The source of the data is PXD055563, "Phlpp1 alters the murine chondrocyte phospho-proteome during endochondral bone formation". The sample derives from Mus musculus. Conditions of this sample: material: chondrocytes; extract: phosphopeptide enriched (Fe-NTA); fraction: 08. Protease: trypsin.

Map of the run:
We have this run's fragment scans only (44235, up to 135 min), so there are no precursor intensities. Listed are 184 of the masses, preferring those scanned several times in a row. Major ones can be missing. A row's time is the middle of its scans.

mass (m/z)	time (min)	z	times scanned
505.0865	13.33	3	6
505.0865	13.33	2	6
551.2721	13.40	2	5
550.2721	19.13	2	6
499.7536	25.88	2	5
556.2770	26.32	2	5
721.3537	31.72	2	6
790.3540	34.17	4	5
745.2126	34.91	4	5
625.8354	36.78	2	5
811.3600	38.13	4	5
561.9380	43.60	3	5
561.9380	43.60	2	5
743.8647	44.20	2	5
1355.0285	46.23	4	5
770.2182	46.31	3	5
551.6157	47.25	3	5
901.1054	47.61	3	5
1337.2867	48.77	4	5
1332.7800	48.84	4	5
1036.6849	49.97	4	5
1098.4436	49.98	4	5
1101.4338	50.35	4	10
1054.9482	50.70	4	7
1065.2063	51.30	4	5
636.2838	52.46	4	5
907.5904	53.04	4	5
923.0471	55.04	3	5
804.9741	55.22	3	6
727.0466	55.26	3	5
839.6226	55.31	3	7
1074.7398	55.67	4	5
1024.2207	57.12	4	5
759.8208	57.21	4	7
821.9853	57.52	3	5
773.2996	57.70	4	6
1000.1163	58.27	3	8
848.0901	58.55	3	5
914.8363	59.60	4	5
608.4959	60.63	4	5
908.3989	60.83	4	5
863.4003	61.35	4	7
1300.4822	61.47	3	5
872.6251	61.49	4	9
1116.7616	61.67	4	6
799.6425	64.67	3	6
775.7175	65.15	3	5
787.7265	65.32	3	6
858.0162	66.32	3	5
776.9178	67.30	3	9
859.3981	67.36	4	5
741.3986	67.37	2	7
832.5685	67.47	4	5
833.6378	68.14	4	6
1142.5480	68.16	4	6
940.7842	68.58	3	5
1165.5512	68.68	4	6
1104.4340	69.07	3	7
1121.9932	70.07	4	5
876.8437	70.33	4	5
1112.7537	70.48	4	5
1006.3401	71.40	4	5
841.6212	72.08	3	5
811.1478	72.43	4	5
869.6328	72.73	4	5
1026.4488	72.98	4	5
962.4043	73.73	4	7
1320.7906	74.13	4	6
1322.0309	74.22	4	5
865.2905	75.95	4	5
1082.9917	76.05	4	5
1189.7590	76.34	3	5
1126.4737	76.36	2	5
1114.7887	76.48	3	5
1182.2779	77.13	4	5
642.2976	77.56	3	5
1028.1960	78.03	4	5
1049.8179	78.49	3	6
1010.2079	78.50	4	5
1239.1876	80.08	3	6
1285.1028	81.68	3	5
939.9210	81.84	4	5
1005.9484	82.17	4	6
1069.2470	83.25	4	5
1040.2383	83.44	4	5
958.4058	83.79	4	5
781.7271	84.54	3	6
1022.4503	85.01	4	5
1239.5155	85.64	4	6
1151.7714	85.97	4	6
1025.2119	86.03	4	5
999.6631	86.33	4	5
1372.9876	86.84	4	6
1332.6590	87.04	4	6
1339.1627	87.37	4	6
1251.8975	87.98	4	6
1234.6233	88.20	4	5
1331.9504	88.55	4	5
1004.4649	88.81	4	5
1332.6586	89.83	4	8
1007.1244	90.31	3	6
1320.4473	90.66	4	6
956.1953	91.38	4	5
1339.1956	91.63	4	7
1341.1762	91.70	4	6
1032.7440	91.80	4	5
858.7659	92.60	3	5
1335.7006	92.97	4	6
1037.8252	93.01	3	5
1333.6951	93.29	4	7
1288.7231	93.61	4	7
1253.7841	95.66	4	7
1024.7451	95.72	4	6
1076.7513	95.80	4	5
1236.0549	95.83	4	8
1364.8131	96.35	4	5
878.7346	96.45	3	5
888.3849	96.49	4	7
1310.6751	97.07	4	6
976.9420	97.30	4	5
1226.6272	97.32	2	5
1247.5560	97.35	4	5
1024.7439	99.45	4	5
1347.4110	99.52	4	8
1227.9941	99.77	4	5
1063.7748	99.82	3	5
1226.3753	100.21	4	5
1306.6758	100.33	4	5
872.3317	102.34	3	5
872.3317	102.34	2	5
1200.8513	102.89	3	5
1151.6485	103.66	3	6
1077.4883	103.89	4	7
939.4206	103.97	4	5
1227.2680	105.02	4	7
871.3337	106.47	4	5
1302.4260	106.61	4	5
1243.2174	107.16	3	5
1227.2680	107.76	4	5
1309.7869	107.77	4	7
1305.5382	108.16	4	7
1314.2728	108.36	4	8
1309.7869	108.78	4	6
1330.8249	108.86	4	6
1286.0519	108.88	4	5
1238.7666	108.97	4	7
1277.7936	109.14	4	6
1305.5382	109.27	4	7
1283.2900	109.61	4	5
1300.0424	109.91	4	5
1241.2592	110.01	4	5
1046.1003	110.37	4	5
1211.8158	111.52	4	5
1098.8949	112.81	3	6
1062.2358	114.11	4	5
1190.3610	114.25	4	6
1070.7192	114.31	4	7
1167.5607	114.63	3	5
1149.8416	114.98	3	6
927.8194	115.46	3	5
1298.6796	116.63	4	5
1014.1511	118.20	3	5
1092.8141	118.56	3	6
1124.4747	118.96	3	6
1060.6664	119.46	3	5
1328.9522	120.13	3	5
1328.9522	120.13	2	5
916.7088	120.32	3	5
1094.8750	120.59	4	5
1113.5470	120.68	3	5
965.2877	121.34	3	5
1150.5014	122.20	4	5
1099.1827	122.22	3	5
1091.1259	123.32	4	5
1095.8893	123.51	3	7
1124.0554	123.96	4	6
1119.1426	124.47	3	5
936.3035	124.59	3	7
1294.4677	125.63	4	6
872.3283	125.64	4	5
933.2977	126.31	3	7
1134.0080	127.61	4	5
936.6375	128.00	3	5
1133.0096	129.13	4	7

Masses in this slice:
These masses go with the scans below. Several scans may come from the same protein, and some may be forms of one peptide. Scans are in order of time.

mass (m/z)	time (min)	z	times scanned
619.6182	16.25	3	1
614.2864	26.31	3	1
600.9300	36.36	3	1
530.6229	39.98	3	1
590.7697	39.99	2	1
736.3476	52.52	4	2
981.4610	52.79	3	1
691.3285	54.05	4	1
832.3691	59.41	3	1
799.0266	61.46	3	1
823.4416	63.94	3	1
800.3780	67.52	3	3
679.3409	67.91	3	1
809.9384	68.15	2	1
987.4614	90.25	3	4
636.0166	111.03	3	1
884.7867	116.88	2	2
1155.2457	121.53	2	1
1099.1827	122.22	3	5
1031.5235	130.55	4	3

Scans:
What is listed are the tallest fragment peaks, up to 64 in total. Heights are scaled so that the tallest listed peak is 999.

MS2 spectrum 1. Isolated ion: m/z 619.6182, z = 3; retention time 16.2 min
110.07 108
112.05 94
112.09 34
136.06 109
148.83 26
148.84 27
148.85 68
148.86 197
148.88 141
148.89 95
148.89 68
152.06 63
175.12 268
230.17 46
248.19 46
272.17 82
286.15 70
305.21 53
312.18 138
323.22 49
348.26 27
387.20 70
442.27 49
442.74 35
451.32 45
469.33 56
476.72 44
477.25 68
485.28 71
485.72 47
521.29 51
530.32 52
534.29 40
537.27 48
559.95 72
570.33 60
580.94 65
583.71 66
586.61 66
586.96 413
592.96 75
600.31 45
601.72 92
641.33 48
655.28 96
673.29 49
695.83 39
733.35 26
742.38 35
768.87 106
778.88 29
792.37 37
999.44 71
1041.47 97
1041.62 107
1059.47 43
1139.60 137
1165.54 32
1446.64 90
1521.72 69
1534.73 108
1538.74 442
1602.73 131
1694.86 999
Shortlist:
#1 [+304.2071]-HAGGDS[+79.9663]QRDVM[+15.9949]QR, probability 90%
Source protein: N-acetylgalactosaminyltransferase 7 (Galnt7, Q80VA0)
Ions assigned: Imm-H = 110.07; Imm-R-17 = 112.09; y1 = 175.12; y2-17 = 286.15; intact tag = 305.21; b1 = 442.27; y4-64 = 485.28; b3 = 570.33; parent-98(3+) = 586.96; y5-64 = 600.31; b5 = 742.38

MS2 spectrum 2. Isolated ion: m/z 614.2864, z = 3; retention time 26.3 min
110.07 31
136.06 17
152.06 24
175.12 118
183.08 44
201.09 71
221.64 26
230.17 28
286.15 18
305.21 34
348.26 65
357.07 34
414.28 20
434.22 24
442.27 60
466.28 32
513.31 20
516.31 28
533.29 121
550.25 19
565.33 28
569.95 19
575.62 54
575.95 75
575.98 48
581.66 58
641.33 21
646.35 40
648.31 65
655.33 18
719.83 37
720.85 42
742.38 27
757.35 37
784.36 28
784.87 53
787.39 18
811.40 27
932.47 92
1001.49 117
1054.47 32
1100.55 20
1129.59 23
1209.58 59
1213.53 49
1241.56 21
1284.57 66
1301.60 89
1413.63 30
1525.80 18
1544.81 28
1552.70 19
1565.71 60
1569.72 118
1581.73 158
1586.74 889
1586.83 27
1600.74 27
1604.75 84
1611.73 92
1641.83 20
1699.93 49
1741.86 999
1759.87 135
Relative to scan 1, this peptide measures about 16.00 Da lighter. The peaks in common include that scan's b1, b5 and y1.
Shortlist:
#1 [+304.2071]-HAGGDS[+79.9663]QRDVMQR, probability 99%
Source protein: N-acetylgalactosaminyltransferase 7 (Galnt7, Q80VA0)
Ions assigned: Imm-H = 110.07; y1 = 175.12; b1(2+) = 221.64; y2-17 = 286.15; intact tag = 305.21; a1 = 414.28; y3 = 434.22; b1 = 442.27; b2 = 513.31; y4 = 533.29; y5 = 648.31; b10-98(2+) = 655.33; b11-98(2+) = 720.85; b5 = 742.38; y6-17 = 787.39; b6-98 = 811.40; y7 = 932.47; y8-98 = 1001.49; y12-98 = 1301.60

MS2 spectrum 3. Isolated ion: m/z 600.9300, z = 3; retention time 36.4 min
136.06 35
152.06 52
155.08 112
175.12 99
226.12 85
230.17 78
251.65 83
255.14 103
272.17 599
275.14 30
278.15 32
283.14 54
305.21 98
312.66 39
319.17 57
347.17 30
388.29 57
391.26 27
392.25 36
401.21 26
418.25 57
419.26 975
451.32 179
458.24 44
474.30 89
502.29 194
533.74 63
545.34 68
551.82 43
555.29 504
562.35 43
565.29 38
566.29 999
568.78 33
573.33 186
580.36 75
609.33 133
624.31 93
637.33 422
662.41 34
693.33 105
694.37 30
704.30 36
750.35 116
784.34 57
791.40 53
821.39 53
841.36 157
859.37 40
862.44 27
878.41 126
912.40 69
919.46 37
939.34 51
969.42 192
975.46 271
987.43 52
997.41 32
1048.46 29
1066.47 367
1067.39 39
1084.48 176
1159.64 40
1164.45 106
Shortlist:
#1 [+304.2071]-NM[+15.9949]APGAGC[+57.0215]S[+79.9663]PGEPR, probability 99%
Source protein: 182 kDa tankyrase-1-binding protein (Tnks1bp1, P58871)
Ions assigned: internal-PG = 155.08; y1 = 175.12; internal-APG = 226.12; y2-17 = 255.14; y2 = 272.17; y5(2+) = 278.15; internal-PGAG = 283.14; intact tag = 305.21; y6-98(2+) = 312.66; a1 = 391.26; y3 = 401.21; b1 = 419.26; y4 = 458.24; b2-64 = 502.29; y11-98(2+) = 533.74; y5 = 555.29; b2 = 566.29; b3-64 = 573.33; a3 = 609.33; y6-98 = 624.31; b3 = 637.33; y7-98 = 784.34; b5 = 791.40; y8-98 = 841.36; b6 = 862.44; y9-98 = 912.40; b7 = 919.46; y8 = 939.34; y10-98 = 969.42; y11-98 = 1066.47; y10 = 1067.39; y11 = 1164.45

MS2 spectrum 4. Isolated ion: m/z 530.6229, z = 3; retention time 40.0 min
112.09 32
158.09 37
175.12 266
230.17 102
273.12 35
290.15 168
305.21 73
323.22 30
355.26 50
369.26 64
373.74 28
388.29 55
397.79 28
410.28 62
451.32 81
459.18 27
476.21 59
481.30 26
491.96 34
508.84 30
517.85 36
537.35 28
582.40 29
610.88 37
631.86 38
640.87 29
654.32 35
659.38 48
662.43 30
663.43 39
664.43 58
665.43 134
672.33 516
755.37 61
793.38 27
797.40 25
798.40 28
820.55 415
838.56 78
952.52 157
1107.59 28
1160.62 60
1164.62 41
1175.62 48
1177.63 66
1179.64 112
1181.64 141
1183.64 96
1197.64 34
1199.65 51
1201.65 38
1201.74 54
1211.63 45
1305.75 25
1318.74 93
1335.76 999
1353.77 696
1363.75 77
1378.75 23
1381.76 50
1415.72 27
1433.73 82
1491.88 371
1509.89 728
Shortlist:
#1 [+304.2071]-K[+304.2071]T[+79.9663]PVGEDR, probability 99%
Source protein: 182 kDa tankyrase-1-binding protein (Tnks1bp1, P58871)
Ions assigned: Imm-R-17 = 112.09; y1-17 = 158.09; y1 = 175.12; y2-17 = 273.12; y2 = 290.15; intact tag = 305.21; b1(2+) = 369.26; y4-17 = 459.18; y4 = 476.21; b4-98(2+) = 508.84; b5-98(2+) = 537.35; y6-18 = 654.32; b7-98(2+) = 659.38; y6 = 672.33; y7-98 = 755.37; b2-98 = 820.55

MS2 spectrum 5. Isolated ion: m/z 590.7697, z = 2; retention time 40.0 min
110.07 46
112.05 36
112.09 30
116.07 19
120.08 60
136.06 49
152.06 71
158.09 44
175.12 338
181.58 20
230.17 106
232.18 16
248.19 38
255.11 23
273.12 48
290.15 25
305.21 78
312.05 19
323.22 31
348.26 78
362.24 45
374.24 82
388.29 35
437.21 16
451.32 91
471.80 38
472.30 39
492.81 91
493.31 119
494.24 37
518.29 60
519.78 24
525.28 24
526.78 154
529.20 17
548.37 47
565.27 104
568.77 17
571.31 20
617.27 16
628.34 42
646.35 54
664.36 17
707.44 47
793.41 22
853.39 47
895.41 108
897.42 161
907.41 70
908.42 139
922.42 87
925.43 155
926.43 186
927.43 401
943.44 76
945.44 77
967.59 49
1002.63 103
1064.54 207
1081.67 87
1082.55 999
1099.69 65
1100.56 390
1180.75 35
Shortlist:
#1 [+304.2071]-GSS[+79.9663]AGFDR, probability 55%
#2 [+304.2071]-GS[+79.9663]SAGFDR, probability 30%
The site of the modification is ambiguous.
Source protein: Proteasome subunit alpha type-6 (Psma6, Q9QUM9)
Ions assigned (best match): Imm-R-17 = 112.09; Imm-F = 120.08; y1-17 = 158.09; y1 = 175.12; y2-17 = 273.12; y2 = 290.15; intact tag = 305.21; b1 = 362.24; y3 = 437.21; y4 = 494.24; b3-98 = 518.29; y5 = 565.27; b5-98 = 646.35; b6-98 = 793.41

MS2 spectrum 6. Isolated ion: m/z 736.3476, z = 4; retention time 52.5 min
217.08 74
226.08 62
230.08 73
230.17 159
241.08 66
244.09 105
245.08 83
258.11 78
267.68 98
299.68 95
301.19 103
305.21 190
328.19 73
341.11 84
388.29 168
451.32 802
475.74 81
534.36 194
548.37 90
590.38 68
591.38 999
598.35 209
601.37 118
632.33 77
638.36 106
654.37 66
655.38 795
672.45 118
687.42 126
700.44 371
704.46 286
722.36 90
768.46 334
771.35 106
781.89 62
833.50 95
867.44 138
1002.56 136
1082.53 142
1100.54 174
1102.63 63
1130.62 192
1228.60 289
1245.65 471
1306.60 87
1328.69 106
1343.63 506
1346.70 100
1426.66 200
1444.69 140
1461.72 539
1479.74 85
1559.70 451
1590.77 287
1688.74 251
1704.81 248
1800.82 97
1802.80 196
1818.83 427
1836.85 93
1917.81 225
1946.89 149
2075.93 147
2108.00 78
Shortlist:
#1 [+304.2071]-RAS[+79.9663]VSTNQDTDENDQELGM[+15.9949]K[+304.2071], probability 98%
Source protein: 182 kDa tankyrase-1-binding protein (Tnks1bp1, P58871)
Ions assigned: internal-DT = 217.08; internal-ND = 230.08; internal-QD = 244.09; internal-DE = 245.08; internal-QE = 258.11; y2-64(2+) = 267.68; y2(2+) = 299.68; b3-98(2+) = 301.19; intact tag = 305.21; y3(2+) = 328.19; y1 = 451.32; y2-64 = 534.36; y3-64 = 591.38; y2 = 598.35; b3-98 = 601.37; y3 = 655.38; b4-98 = 700.44; y4-64 = 704.46; y4 = 768.46; b11-18(2+) = 771.35; y5-64 = 833.50; b5-18 = 867.44; b7-98 = 1002.56; b7-18 = 1082.53; b7 = 1100.54; b8-98 = 1130.62; b8 = 1228.60; b9-98 = 1245.65; b9 = 1343.63; b10-98 = 1346.70; b10-18 = 1426.66; b10 = 1444.69; b11-98 = 1461.72; b11 = 1559.70; b12-98 = 1590.77; b12 = 1688.74; b13-98 = 1704.81; b13 = 1802.80; b14 = 1917.81

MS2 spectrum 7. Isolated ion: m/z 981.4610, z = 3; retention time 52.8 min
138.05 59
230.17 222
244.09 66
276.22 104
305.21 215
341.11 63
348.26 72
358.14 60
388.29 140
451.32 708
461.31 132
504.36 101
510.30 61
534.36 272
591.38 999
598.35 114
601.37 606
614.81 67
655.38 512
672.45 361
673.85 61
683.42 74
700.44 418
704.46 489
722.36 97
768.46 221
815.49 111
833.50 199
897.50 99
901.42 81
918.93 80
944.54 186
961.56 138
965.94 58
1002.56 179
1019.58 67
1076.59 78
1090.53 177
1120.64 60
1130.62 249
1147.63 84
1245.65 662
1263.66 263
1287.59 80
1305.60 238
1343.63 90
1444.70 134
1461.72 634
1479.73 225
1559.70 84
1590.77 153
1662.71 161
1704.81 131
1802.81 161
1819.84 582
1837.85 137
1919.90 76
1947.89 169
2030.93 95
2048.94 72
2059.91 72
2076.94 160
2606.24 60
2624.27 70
Same neutral mass as scan 6, in a different charge state and at about the same time. The peaks in common include scan 6's b9, b11, y1, y2, y3 and y4.
Shortlist:
#1 [+304.2071]-RAS[+79.9663]VSTNQDTDENDQELGM[+15.9949]K[+304.2071], probability 50%
#2 [+304.2071]-RASVS[+79.9663]TNQDTDENDQELGM[+15.9949]K[+304.2071], probability 30%
#3 [+304.2071]-RASVST[+79.9663]NQDTDENDQELGM[+15.9949]K[+304.2071], probability 15%
The site of the modification is ambiguous.
Source protein: 182 kDa tankyrase-1-binding protein (Tnks1bp1, P58871)
Ions assigned (best match): internal-QD = 244.09; intact tag = 305.21; internal-NQD = 358.14; y1 = 451.32; b1 = 461.31; a2 = 504.36; y2-64 = 534.36; y3-64 = 591.38; y2 = 598.35; b3-98 = 601.37; y3 = 655.38; b10-98(2+) = 673.85; b4-98 = 700.44; y4-64 = 704.46; y4 = 768.46; y5-64 = 833.50; y5 = 897.50; y6-64 = 961.56; b7-98 = 1002.56; y7-64 = 1076.59; b8-98 = 1130.62; b9-98 = 1245.65; b9 = 1343.63; b11-98 = 1461.72; b11 = 1559.70; b12-98 = 1590.77; b13-98 = 1704.81; b14-98 = 1819.84; b15-98 = 1947.89; b16-98 = 2076.94

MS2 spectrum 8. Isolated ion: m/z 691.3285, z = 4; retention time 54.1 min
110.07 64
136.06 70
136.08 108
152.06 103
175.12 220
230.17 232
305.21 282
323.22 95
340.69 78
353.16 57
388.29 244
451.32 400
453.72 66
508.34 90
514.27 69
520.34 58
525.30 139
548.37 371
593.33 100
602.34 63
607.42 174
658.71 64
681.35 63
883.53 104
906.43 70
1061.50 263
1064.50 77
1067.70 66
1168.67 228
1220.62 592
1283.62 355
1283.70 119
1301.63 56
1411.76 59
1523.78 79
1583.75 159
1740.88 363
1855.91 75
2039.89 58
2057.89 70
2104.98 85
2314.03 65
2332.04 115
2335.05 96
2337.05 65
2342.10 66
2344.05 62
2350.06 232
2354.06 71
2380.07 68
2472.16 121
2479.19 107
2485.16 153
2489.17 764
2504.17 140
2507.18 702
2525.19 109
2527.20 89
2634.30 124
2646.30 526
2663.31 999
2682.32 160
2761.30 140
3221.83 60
Shortlist:
#1 [+304.2071]-GYSS[+79.9663]QDAEEQDREFEK[+304.2071]R, probability 50%
#2 [+304.2071]-GYS[+79.9663]SQDAEEQDREFEK[+304.2071]R, probability 50%
The site of the modification is ambiguous.
Source protein: 182 kDa tankyrase-1-binding protein (Tnks1bp1, P58871)
Ions assigned (best match): Imm-Y = 136.08; y1 = 175.12; intact tag = 305.21; y9(3+) = 514.27; b2 = 525.30; y2 = 607.42; b4-98 = 681.35; y4 = 883.53; y6 = 1168.67; y7 = 1283.70; y8 = 1411.76; y9-17 = 1523.78; y11 = 1740.88; y12 = 1855.91; b15-98 = 2057.89

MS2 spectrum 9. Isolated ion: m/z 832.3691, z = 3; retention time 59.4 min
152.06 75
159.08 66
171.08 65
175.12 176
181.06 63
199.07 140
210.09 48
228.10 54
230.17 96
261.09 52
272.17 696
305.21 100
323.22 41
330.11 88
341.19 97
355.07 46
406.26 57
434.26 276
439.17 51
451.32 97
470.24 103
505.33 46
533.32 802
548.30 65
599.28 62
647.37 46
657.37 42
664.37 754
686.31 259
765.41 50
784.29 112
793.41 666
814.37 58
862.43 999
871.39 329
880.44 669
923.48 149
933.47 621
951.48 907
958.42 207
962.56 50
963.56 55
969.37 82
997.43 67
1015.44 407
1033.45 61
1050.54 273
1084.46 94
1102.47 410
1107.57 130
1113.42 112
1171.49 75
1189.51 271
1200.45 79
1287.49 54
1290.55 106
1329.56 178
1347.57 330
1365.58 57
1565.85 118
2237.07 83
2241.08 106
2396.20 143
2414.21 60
Shortlist:
#1 [+304.2071]-EVMESAVGTSSGSGQSEES[+79.9663]PR, probability 99%
Source protein: F-box only protein 28 (Fbxo28, Q8BIG4)
Ions assigned: internal-SA = 159.08; y1 = 175.12; internal-ME = 261.09; y2 = 272.17; intact tag = 305.21; y3-98 = 341.19; a1 = 406.26; b1 = 434.26; y3 = 439.17; y4-98 = 470.24; a2 = 505.33; b2 = 533.32; y5-98 = 599.28; b3 = 664.37; y6-98 = 686.31; a4 = 765.41; y6 = 784.29; b4 = 793.41; y7-98 = 814.37; b5-18 = 862.43; y8-98 = 871.39; b5 = 880.44; a6 = 923.48; b6-18 = 933.47; b6 = 951.48; y9-98 = 958.42; y8 = 969.37; y10-98 = 1015.44; b7 = 1050.54; y11-98 = 1102.47; b8 = 1107.57; y10 = 1113.42; y12-98 = 1189.51; y11 = 1200.45; y12 = 1287.49; y13-98 = 1290.55; y14-98 = 1347.57

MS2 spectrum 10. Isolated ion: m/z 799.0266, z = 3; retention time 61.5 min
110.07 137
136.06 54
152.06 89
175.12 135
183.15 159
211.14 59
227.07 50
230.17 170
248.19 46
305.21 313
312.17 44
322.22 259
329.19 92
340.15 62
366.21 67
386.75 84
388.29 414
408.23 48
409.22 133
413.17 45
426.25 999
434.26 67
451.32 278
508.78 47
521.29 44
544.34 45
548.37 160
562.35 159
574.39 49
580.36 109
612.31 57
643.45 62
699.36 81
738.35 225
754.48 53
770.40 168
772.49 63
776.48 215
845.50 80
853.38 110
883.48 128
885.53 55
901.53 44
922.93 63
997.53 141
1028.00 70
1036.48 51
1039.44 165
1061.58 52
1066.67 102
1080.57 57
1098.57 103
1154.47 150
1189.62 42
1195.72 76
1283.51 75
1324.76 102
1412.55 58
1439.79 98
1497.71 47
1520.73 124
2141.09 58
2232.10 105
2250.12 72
Shortlist:
#1 [+42.0106]-AEPLK[+304.2071]EEDGEDGS[+79.9663]GEPPGR, probability 99%
Source protein: Mitogen-activated protein kinase 7 (Mapk7, Q9WVS8)
Ions assigned: y1 = 175.12; intact tag = 305.21; y3-17 = 312.17; y3 = 329.19; b3 = 340.15; y4-18 = 408.23; y4-17 = 409.22; y4 = 426.25; y6 = 612.31; internal-PLK[+304.2071] = 643.45; y8-98 = 738.35; internal-EPLK[+304.2071] = 772.49; y9-98 = 853.38; b5 = 885.53; internal-PLK[+304.2071]EE = 901.53; y15-98(2+) = 922.93; y17-98(2+) = 1028.00; y11-98 = 1039.44; y12-98 = 1154.47; y13-98 = 1283.51; y14-98 = 1412.55

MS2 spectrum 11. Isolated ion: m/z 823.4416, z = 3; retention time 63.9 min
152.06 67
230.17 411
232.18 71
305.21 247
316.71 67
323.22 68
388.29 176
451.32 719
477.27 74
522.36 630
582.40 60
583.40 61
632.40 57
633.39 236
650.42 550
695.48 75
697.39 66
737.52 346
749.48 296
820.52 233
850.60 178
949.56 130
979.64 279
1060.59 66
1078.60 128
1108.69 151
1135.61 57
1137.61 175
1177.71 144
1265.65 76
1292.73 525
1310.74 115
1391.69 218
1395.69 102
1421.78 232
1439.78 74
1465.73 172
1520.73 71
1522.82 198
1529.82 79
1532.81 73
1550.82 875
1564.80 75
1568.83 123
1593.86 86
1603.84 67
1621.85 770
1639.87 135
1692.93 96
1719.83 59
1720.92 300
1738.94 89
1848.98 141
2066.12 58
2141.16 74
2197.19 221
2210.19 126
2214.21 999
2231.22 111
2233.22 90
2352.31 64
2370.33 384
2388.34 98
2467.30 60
Shortlist:
#1 [+304.2071]-K[+304.2071]IEES[+79.9663]DEEAVQAK[+304.2071], probability 99%
Source protein: Lysine-specific demethylase 2A (Kdm2a, P59997)
Ions assigned: intact tag = 305.21; y1 = 451.32; y2 = 522.36; y3-18 = 632.40; y3-17 = 633.39; y3 = 650.42; b1 = 737.52; y4 = 749.48; y5 = 820.52; b2 = 850.60; y6 = 949.56; b3 = 979.64; y7-18 = 1060.59; y7 = 1078.60; b4 = 1108.69; b5-98 = 1177.71; b6-98 = 1292.73; y10-98 = 1391.69; b7-98 = 1421.78; y11-98 = 1520.73; b8-98 = 1550.82; b9-98 = 1621.85; b9 = 1719.83; b10-98 = 1720.92; b11-98 = 1848.98

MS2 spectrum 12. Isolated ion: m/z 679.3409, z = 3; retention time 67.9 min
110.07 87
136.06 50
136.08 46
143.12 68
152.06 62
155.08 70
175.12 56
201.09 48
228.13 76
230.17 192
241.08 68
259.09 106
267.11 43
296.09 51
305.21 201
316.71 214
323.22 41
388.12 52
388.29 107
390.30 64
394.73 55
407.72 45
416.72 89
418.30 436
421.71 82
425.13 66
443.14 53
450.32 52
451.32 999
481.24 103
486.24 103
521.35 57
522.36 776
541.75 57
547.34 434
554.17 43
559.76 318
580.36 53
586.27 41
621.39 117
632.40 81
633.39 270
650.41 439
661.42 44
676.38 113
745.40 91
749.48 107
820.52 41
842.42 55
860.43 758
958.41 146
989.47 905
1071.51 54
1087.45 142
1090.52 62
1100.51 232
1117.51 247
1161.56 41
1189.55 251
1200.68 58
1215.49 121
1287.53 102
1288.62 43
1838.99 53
Compared with scan 11, the neutral mass is about 432.30 Da lighter. Recurring here: that scan's y1, y2, y3, y4 and y5. Shifted by that mass: that scan's b2 to 418.30 (b1 here), b3 to 547.34 (b2 here), b4 to 676.38 (b3 here), b9 to 1287.53 (b8 here).
Shortlist:
#1 [+304.2071]-IEES[+79.9663]DEEAVQAK[+304.2071], probability 99%
Source protein: Lysine-specific demethylase 2A (Kdm2a, P59997)
Ions assigned: internal-EA = 201.09; internal-VQ = 228.13; internal-EE-18 = 241.08; internal-EE = 259.09; intact tag = 305.21; a1 = 390.30; b1 = 418.30; y1 = 451.32; y2 = 522.36; b2 = 547.34; y3-18 = 632.40; y3-17 = 633.39; y3 = 650.41; b3 = 676.38; b4-98 = 745.40; y4 = 749.48; y5 = 820.52; b5-98 = 860.43; b5 = 958.41; b6-98 = 989.47; b6 = 1087.45; b8-98 = 1189.55; b8 = 1287.53; b9-98 = 1288.62

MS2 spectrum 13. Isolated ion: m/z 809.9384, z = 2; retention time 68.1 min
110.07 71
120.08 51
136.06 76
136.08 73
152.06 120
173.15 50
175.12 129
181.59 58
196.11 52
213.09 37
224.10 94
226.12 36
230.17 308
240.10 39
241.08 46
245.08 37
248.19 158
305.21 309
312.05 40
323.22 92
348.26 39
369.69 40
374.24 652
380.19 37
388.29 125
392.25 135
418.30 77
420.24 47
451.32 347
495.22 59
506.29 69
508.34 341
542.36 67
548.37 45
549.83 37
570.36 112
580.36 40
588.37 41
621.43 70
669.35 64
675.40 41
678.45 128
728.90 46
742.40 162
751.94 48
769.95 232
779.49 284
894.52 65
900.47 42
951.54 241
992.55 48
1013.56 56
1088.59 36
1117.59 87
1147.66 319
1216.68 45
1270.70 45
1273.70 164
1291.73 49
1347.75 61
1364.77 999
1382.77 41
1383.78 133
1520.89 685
Shortlist:
#1 [+304.2071]-S[+79.9663]PVGDTGLGK[+304.2071], probability 99%
Source protein: 182 kDa tankyrase-1-binding protein (Tnks1bp1, P58871)
Ions assigned: intact tag = 305.21; y1 = 451.32; y2 = 508.34; b3-98 = 570.36; y3 = 621.43; y4 = 678.45; b5-98 = 742.40; y5 = 779.49; y6 = 894.52; b7-98 = 900.47; y7 = 951.54; b8-98 = 1013.56; y9 = 1147.66

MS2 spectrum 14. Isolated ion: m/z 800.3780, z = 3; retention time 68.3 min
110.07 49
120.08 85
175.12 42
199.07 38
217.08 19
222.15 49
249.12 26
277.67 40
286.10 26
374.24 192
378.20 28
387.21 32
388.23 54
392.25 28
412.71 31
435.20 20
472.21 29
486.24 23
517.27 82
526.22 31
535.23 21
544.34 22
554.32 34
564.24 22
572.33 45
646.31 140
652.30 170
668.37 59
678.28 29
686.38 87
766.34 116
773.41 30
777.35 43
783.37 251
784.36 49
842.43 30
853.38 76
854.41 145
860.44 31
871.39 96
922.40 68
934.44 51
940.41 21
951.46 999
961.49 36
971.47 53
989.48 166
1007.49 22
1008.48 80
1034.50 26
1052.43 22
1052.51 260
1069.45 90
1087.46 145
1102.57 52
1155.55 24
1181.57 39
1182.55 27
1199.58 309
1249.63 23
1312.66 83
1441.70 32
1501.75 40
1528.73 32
Shortlist:
#1 [+304.2071]-S[+79.9663]PTNSSEIFTPAHEENVR, probability 99%
Source protein: Mapk-regulated corepressor-interacting protein 1 (Mcrip1, Q3UGS4)
Ions assigned: Imm-H = 110.07; Imm-F = 120.08; y1 = 175.12; internal-SE-18 = 199.07; internal-SE = 217.08; internal-FT = 249.12; y3 = 388.23; internal-PAHE = 435.20; b1 = 472.21; y4 = 517.27; internal-PAHEE = 564.24; b3-98 = 572.33; y5 = 646.31; b3-18 = 652.30; internal-PAHEEN = 678.28; b4-98 = 686.38; b4-18 = 766.34; b5-98 = 773.41; y6 = 783.37; b4 = 784.36; b5-18 = 853.38; y7 = 854.41; b6-98 = 860.44; b5 = 871.39; y8-17 = 934.44; b6-18 = 940.41; y8 = 951.46; b7-98 = 989.48; y9-18 = 1034.50; y9 = 1052.51; b7-18 = 1069.45; b7 = 1087.46; b8-98 = 1102.57; y10-18 = 1181.57; y10 = 1199.58; b9-98 = 1249.63; y11 = 1312.66; y12 = 1441.70; y13 = 1528.73

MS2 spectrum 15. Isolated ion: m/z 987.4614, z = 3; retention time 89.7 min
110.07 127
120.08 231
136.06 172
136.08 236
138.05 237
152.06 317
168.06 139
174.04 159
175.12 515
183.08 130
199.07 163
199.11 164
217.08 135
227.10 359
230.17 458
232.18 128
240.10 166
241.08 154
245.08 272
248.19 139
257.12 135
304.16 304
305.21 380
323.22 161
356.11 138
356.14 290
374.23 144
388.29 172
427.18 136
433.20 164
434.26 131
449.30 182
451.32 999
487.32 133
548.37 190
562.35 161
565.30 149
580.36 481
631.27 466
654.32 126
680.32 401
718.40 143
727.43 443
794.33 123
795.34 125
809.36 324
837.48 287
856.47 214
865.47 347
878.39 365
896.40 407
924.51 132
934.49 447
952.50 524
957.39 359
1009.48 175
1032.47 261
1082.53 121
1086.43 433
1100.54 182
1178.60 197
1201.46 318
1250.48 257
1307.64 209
Shortlist:
#1 [+304.2071]-S[+79.9663]LSSGFSPEEAQQQDEEFEK[+304.2071], probability 60%
#2 [+304.2071]-SLSS[+79.9663]GFSPEEAQQQDEEFEK[+304.2071], probability 20%
#3 [+304.2071]-SLS[+79.9663]SGFSPEEAQQQDEEFEK[+304.2071], probability 15%
The site of the modification is ambiguous.
Source protein: 182 kDa tankyrase-1-binding protein (Tnks1bp1, P58871)
Ions assigned (best match): Imm-F = 120.08; intact tag = 305.21; internal-PEE = 356.14; internal-PEEA = 427.18; y1 = 451.32; b2-98 = 487.32; y2-18 = 562.35; y2 = 580.36; b3-18 = 654.32; b5-98 = 718.40; y3 = 727.43; y4 = 856.47; b6-98 = 865.47; b7-98 = 952.50; b7-18 = 1032.47; y6-18 = 1082.53; y6 = 1100.54; b9-98 = 1178.60; b10-98 = 1307.64

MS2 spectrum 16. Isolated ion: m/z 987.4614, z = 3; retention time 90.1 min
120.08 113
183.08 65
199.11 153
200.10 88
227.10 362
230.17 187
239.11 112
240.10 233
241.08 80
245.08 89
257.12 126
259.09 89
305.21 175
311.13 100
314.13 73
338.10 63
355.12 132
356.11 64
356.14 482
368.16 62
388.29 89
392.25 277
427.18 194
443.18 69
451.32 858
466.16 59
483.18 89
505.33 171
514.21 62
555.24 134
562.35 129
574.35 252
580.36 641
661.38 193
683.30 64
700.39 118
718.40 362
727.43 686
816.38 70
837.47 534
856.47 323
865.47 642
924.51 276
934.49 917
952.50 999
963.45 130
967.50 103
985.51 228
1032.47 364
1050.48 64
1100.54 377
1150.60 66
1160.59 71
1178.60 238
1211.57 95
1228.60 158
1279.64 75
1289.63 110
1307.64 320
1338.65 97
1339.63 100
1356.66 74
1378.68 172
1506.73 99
Shortlist:
#1 [+304.2071]-SLS[+79.9663]SGFSPEEAQQQDEEFEK[+304.2071], probability 75%
#2 [+304.2071]-SLSS[+79.9663]GFSPEEAQQQDEEFEK[+304.2071], probability 25%
The site of the modification is ambiguous.
Source protein: 182 kDa tankyrase-1-binding protein (Tnks1bp1, P58871)
Ions assigned (best match): Imm-F = 120.08; internal-PE-28 = 199.11; internal-AQ = 200.10; internal-PE = 227.10; internal-EE-18 = 241.08; internal-DE = 245.08; internal-QQ = 257.12; internal-EE = 259.09; intact tag = 305.21; internal-SPE = 314.13; internal-PEE = 356.14; b1 = 392.25; internal-PEEA = 427.18; internal-SPEE = 443.18; y1 = 451.32; b2 = 505.33; internal-PEEAQ = 555.24; y2-18 = 562.35; b3-98 = 574.35; y2 = 580.36; b4-98 = 661.38; internal-PEEAQQ = 683.30; b5-98 = 718.40; y3 = 727.43; b5 = 816.38; y4 = 856.47; b6-98 = 865.47; b7-98 = 952.50; b6 = 963.45; y5-18 = 967.50; y5 = 985.51; b7-18 = 1032.47; b7 = 1050.48; y6 = 1100.54; b9-98 = 1178.60; y7-17 = 1211.57; y7 = 1228.60; b10-98 = 1307.64; y8-18 = 1338.65; y8-17 = 1339.63; y8 = 1356.66; b11-98 = 1378.68; b12-98 = 1506.73

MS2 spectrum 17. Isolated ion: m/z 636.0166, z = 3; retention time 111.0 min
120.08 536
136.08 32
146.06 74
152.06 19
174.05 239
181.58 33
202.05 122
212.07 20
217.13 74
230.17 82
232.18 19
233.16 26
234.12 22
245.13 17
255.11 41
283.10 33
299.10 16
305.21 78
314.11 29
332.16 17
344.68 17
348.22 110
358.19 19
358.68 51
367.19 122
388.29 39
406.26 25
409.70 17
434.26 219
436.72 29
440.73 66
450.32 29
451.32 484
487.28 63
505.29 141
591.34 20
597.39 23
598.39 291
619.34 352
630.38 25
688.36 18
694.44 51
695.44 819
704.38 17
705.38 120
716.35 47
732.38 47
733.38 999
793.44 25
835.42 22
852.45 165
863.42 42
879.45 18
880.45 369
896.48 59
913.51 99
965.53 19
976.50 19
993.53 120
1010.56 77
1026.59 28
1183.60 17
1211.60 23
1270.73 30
Shortlist:
#1 [+304.2071]-EANNFLW[+31.9898]PFK[+304.2071], probability 90%
Source protein: Large ribosomal subunit protein uL30 (Rpl7, P14148)
Ions assigned: Imm-F = 120.08; internal-PF-28 = 217.13; internal-PF = 245.13; intact tag = 305.21; internal-LW[+31.9898] = 332.16; y3(2+) = 348.22; a1 = 406.26; b1 = 434.26; y1 = 451.32; b2-18 = 487.28; b2 = 505.29; a3 = 591.34; y2 = 598.39; b3 = 619.34; y3 = 695.44; a4 = 705.38; b4-17 = 716.35; b4 = 733.38; a5 = 852.45; b5-17 = 863.42; b5 = 880.45; y4-17 = 896.48; y4 = 913.51; a6 = 965.53; b6-17 = 976.50; b6 = 993.53; y5 = 1026.59; a7 = 1183.60; b7 = 1211.60

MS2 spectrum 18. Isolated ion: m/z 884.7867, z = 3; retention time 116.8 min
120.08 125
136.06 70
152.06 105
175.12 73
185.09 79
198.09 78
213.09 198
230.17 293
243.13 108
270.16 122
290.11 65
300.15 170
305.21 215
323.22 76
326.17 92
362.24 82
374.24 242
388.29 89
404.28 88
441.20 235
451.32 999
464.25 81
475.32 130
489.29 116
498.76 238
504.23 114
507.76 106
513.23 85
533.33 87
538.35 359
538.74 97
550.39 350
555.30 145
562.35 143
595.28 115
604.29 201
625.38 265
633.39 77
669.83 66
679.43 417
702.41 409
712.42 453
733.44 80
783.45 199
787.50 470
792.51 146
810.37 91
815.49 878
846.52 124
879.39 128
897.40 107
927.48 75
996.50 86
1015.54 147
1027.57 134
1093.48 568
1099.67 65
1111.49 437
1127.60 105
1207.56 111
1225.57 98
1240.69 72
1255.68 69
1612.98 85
Shortlist:
#1 [+304.2071]-S[+79.9663]PPSGSQSLLEGIMTASSSK[+304.2071], probability 65%
#2 [+304.2071]-SPPS[+79.9663]GSQSLLEGIMTASSSK[+304.2071], probability 30%
The site of the modification is ambiguous.
Source protein: 182 kDa tankyrase-1-binding protein (Tnks1bp1, P58871)
Ions assigned (best match): internal-LEG = 300.15; intact tag = 305.21; y1 = 451.32; y2 = 538.35; y3 = 625.38; y4 = 712.42; y5 = 783.45; b5 = 810.37; b6-18 = 879.39; b6 = 897.40; b7-98 = 927.48; y7 = 1015.54; b9-98 = 1127.60; b9-18 = 1207.56; b9 = 1225.57; b10-98 = 1240.69

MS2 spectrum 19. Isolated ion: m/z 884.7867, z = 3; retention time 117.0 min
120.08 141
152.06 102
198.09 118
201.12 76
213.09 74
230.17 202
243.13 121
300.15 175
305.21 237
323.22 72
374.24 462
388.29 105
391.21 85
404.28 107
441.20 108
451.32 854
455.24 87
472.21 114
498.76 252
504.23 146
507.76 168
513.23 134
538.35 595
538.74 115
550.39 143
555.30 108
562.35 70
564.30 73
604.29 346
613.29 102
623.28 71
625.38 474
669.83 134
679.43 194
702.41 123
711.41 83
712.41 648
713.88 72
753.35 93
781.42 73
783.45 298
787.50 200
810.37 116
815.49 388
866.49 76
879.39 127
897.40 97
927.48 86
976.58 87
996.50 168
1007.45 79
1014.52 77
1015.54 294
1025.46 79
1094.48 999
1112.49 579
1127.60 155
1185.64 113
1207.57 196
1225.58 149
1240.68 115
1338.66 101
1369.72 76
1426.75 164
Shortlist:
#1 [+304.2071]-S[+79.9663]PPSGSQSLLEGIMTASSSK[+304.2071], probability 99%
Source protein: 182 kDa tankyrase-1-binding protein (Tnks1bp1, P58871)
Ions assigned: internal-SL = 201.12; internal-LE = 243.13; internal-LEG = 300.15; intact tag = 305.21; y1 = 451.32; b1 = 472.21; y2 = 538.35; y3 = 625.38; y4 = 712.41; b4 = 753.35; y5 = 783.45; b5 = 810.37; y6-18 = 866.49; b6-18 = 879.39; b6 = 897.40; b7-98 = 927.48; b7-18 = 1007.45; b8-98 = 1014.52; y7 = 1015.54; b7 = 1025.46; b8-18 = 1094.48; b8 = 1112.49; b9-98 = 1127.60; y9 = 1185.64; b9-18 = 1207.57; b9 = 1225.58; b10-98 = 1240.68; b10 = 1338.66; b11-98 = 1369.72; b12-98 = 1426.75

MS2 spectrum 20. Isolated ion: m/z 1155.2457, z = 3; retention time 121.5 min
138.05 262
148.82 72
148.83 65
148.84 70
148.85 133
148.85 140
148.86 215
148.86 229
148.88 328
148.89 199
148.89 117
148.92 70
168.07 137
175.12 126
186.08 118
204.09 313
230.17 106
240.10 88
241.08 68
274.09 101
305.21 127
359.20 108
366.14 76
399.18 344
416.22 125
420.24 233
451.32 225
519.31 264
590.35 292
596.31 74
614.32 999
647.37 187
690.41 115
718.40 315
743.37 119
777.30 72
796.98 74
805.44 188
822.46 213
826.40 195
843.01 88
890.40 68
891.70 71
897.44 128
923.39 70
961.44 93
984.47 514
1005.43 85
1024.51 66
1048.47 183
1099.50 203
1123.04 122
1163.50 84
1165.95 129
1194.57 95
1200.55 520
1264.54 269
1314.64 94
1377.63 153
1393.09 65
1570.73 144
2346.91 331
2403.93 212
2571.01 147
Shortlist:
#1 [+304.2071]-DVC[+57.0215]VEASESSYQFGIIGNDRVSGAGLSPSR isolated at M+2, probability 55%
#2 something unlisted, probability 45%
Source protein: 182 kDa tankyrase-1-binding protein (Tnks1bp1, P58871), if the peptide is right
Ions assigned: y1 = 175.12; intact tag = 305.21; y3 = 359.20; b1 = 420.24; b2 = 519.31; b8 = 1194.57

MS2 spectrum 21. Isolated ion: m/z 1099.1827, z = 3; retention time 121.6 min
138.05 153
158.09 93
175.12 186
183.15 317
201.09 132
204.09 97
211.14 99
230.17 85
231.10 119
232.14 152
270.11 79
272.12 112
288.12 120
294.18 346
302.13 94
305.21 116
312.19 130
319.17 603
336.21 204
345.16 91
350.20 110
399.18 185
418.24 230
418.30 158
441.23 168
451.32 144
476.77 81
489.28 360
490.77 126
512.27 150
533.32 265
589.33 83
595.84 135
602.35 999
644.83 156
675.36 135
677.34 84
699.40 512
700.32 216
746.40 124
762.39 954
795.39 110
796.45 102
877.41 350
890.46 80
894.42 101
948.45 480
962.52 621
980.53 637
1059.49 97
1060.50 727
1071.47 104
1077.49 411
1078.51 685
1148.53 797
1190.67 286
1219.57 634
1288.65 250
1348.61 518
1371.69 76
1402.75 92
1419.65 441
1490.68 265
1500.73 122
Shortlist:
#1 [+304.2071]-LDS[+79.9663]PPPSPITEASEAAEAAEADSWAVSGR, probability 99%
Source protein: 182 kDa tankyrase-1-binding protein (Tnks1bp1, P58871)
Ions assigned: y1-17 = 158.09; y1 = 175.12; internal-PI-28 = 183.15; internal-EA = 201.09; internal-PI = 211.14; internal-TE = 231.10; y2 = 232.14; internal-EAS-18 = 270.11; internal-EAA = 272.12; internal-EAS = 288.12; internal-PIT-18 = 294.18; internal-TEA = 302.13; intact tag = 305.21; internal-PIT = 312.19; y3 = 319.17; internal-SWA = 345.16; y4 = 418.24; b1 = 418.30; internal-PITE = 441.23; y5 = 489.28; internal-PITEA = 512.27; b2 = 533.32; internal-PPPSPI = 589.33; b3-98 = 602.35; y6 = 675.36; b4-98 = 699.40; b3 = 700.32; y7 = 762.39; b5-98 = 796.45; y8 = 877.41; b5 = 894.42; y9 = 948.45; b7-98 = 980.53; y10-18 = 1059.49; b7-18 = 1060.50; y10 = 1077.49; b7 = 1078.51; y11 = 1148.53; b9-98 = 1190.67; y12 = 1219.57; b9 = 1288.65; y13 = 1348.61; b10-18 = 1371.69; y14 = 1419.65; y15 = 1490.68; b11-18 = 1500.73

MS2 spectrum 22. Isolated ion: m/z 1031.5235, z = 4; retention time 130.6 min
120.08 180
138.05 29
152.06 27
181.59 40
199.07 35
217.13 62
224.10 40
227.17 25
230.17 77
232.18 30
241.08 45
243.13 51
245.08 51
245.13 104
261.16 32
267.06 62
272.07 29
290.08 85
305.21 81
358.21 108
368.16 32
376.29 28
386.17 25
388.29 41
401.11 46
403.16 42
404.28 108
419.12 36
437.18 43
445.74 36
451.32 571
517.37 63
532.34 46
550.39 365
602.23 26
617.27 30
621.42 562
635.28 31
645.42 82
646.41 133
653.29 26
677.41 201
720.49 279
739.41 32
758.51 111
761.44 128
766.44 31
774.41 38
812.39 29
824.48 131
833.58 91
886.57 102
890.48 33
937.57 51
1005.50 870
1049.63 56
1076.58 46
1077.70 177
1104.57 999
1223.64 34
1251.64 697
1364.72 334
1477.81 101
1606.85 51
Shortlist:
#1 [+304.2071]-VLEDEDVFLLEEC[+57.0215]ELGTPTSPGSGS[+79.9663]PFLVAVK[+304.2071], probability 45%
#2 [+304.2071]-VLEDEDVFLLEEC[+57.0215]ELGTPTS[+79.9663]PGSGSPFLVAVK[+304.2071], probability 40%
#3 [+304.2071]-VLEDEDVFLLEEC[+57.0215]ELGTPTSPGS[+79.9663]GSPFLVAVK[+304.2071], probability 10%
The site of the modification is ambiguous.
Source protein: Isoform 4 of Active breakpoint cluster region-related protein (Abr, Q5SSL4-4)
Ions assigned (best match): Imm-F = 120.08; internal-PF-28 = 217.13; internal-LL = 227.17; internal-LE = 243.13; internal-ED = 245.08; internal-PF = 245.13; internal-FL = 261.16; internal-EC[+57.0215]-18 = 272.07; internal-EC[+57.0215] = 290.08; intact tag = 305.21; internal-PFL = 358.21; a1 = 376.29; internal-EEC[+57.0215]-18 = 401.11; internal-C[+57.0215]EL = 403.16; b1 = 404.28; internal-EEC[+57.0215] = 419.12; y1 = 451.32; b2 = 517.37; y2 = 550.39; y3 = 621.42; b3 = 646.41; y4 = 720.49; b4 = 761.44; y13-98(2+) = 766.44; y5 = 833.58; b5 = 890.48; b6 = 1005.50; a7 = 1076.58; y7 = 1077.70; b7 = 1104.57; a8 = 1223.64; b8 = 1251.64; b9 = 1364.72; b10 = 1477.81; b11 = 1606.85

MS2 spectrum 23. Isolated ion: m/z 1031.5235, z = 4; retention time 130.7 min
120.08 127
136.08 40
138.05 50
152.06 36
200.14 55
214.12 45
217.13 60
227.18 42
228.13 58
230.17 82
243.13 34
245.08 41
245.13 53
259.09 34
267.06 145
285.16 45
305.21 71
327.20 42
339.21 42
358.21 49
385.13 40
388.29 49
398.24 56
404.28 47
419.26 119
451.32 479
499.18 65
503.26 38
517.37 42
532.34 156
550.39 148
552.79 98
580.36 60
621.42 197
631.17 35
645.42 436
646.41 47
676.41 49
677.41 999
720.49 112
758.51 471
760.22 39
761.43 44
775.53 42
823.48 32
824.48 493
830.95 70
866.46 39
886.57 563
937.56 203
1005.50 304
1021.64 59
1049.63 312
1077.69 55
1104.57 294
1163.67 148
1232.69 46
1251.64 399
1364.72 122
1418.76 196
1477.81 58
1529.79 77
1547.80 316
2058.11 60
Shortlist:
#1 [+304.2071]-VLEDEDVFLLEEC[+57.0215]ELGTPTSPGSGS[+79.9663]PFLVAVK[+304.2071], probability 35%
#2 [+304.2071]-VLEDEDVFLLEEC[+57.0215]ELGTPTS[+79.9663]PGSGSPFLVAVK[+304.2071], probability 30%
#3 [+304.2071]-VLEDEDVFLLEEC[+57.0215]ELGT[+79.9663]PTSPGSGSPFLVAVK[+304.2071], probability 15%
#4 [+304.2071]-VLEDEDVFLLEEC[+57.0215]ELGTPTSPGS[+79.9663]GSPFLVAVK[+304.2071], probability 5%
#5 something unlisted, probability 15%
The site of the modification is ambiguous.
Source protein: Isoform 4 of Active breakpoint cluster region-related protein (Abr, Q5SSL4-4)
Ions assigned (best match): Imm-F = 120.08; intact tag = 305.21; internal-PFL = 358.21; b1 = 404.28; y1 = 451.32; b2 = 517.37; y2 = 550.39; y3 = 621.42; b3 = 646.41; y4 = 720.49; b4 = 761.43; b6 = 1005.50; y7 = 1077.69; b7 = 1104.57; b8 = 1251.64; b9 = 1364.72; b10 = 1477.81

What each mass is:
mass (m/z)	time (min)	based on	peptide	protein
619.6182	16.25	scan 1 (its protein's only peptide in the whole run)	[+304.2071]-HAGGDS[+79.9663]QRDVM[+15.9949]QR	Galnt7 (rests on one peptide)
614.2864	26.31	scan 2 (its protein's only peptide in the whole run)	[+304.2071]-HAGGDS[+79.9663]QRDVMQR	Galnt7 (rests on one peptide)
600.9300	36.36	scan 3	[+304.2071]-NM[+15.9949]APGAGC[+57.0215]S[+79.9663]PGEPR	Tnks1bp1
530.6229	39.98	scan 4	[+304.2071]-K[+304.2071]T[+79.9663]PVGEDR	Tnks1bp1
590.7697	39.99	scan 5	[+304.2071]-GSS[+79.9663]AGFDR (site uncertain)	Psma6
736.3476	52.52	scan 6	[+304.2071]-RAS[+79.9663]VSTNQDTDENDQELGM[+15.9949]K[+304.2071]	Tnks1bp1
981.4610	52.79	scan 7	[+304.2071]-RAS[+79.9663]VSTNQDTDENDQELGM[+15.9949]K[+304.2071] (site uncertain)	Tnks1bp1
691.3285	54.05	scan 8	[+304.2071]-GYSS[+79.9663]QDAEEQDREFEK[+304.2071]R (site uncertain)	Tnks1bp1
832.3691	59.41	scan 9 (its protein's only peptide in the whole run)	[+304.2071]-EVMESAVGTSSGSGQSEES[+79.9663]PR	Fbxo28 (rests on one peptide)
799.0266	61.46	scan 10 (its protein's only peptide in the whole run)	[+42.0106]-AEPLK[+304.2071]EEDGEDGS[+79.9663]GEPPGR	Mapk7 (rests on one peptide)
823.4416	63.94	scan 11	[+304.2071]-K[+304.2071]IEES[+79.9663]DEEAVQAK[+304.2071]	Kdm2a
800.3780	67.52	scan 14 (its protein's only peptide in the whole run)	[+304.2071]-S[+79.9663]PTNSSEIFTPAHEENVR	Mcrip1 (rests on one peptide)
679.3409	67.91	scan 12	[+304.2071]-IEES[+79.9663]DEEAVQAK[+304.2071]	Kdm2a
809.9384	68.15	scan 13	[+304.2071]-S[+79.9663]PVGDTGLGK[+304.2071]	Tnks1bp1
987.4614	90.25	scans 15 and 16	[+304.2071]-SLS[+79.9663]SGFSPEEAQQQDEEFEK[+304.2071] (site uncertain)	Tnks1bp1
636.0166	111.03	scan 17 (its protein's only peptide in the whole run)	[+304.2071]-EANNFLW[+31.9898]PFK[+304.2071]	Rpl7 (rests on one peptide)
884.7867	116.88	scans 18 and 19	[+304.2071]-S[+79.9663]PPSGSQSLLEGIMTASSSK[+304.2071]	Tnks1bp1
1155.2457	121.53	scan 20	[+304.2071]-DVC[+57.0215]VEASESSYQFGIIGNDRVSGAGLSPSR isolated at M+2 (uncertain)	Tnks1bp1, if the peptide is right
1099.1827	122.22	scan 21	[+304.2071]-LDS[+79.9663]PPPSPITEASEAAEAAEADSWAVSGR	Tnks1bp1
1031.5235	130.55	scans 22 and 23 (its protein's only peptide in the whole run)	[+304.2071]-VLEDEDVFLLEEC[+57.0215]ELGTPTSPGSGS[+79.9663]PFLVAVK[+304.2071] (site uncertain)	Abr (rests on one peptide)

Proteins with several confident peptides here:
- Scans 3, 4, 6, 7, 8, 13, 15, 16, 18, 19 and 21: 8 peptides of 182 kDa tankyrase-1-binding protein (Tnks1bp1, P58871). These scans cover residues 494-522, 763-772, 885-904, 909-925, 974-1001, 1282-1295 and 1437-1456 of its 1720 residues. Scan 20 may belong here too.
- Scans 11 and 12: 2 peptides of Lysine-specific demethylase 2A (Kdm2a, P59997). These scans cover residues 688-700 of its 1161 residues.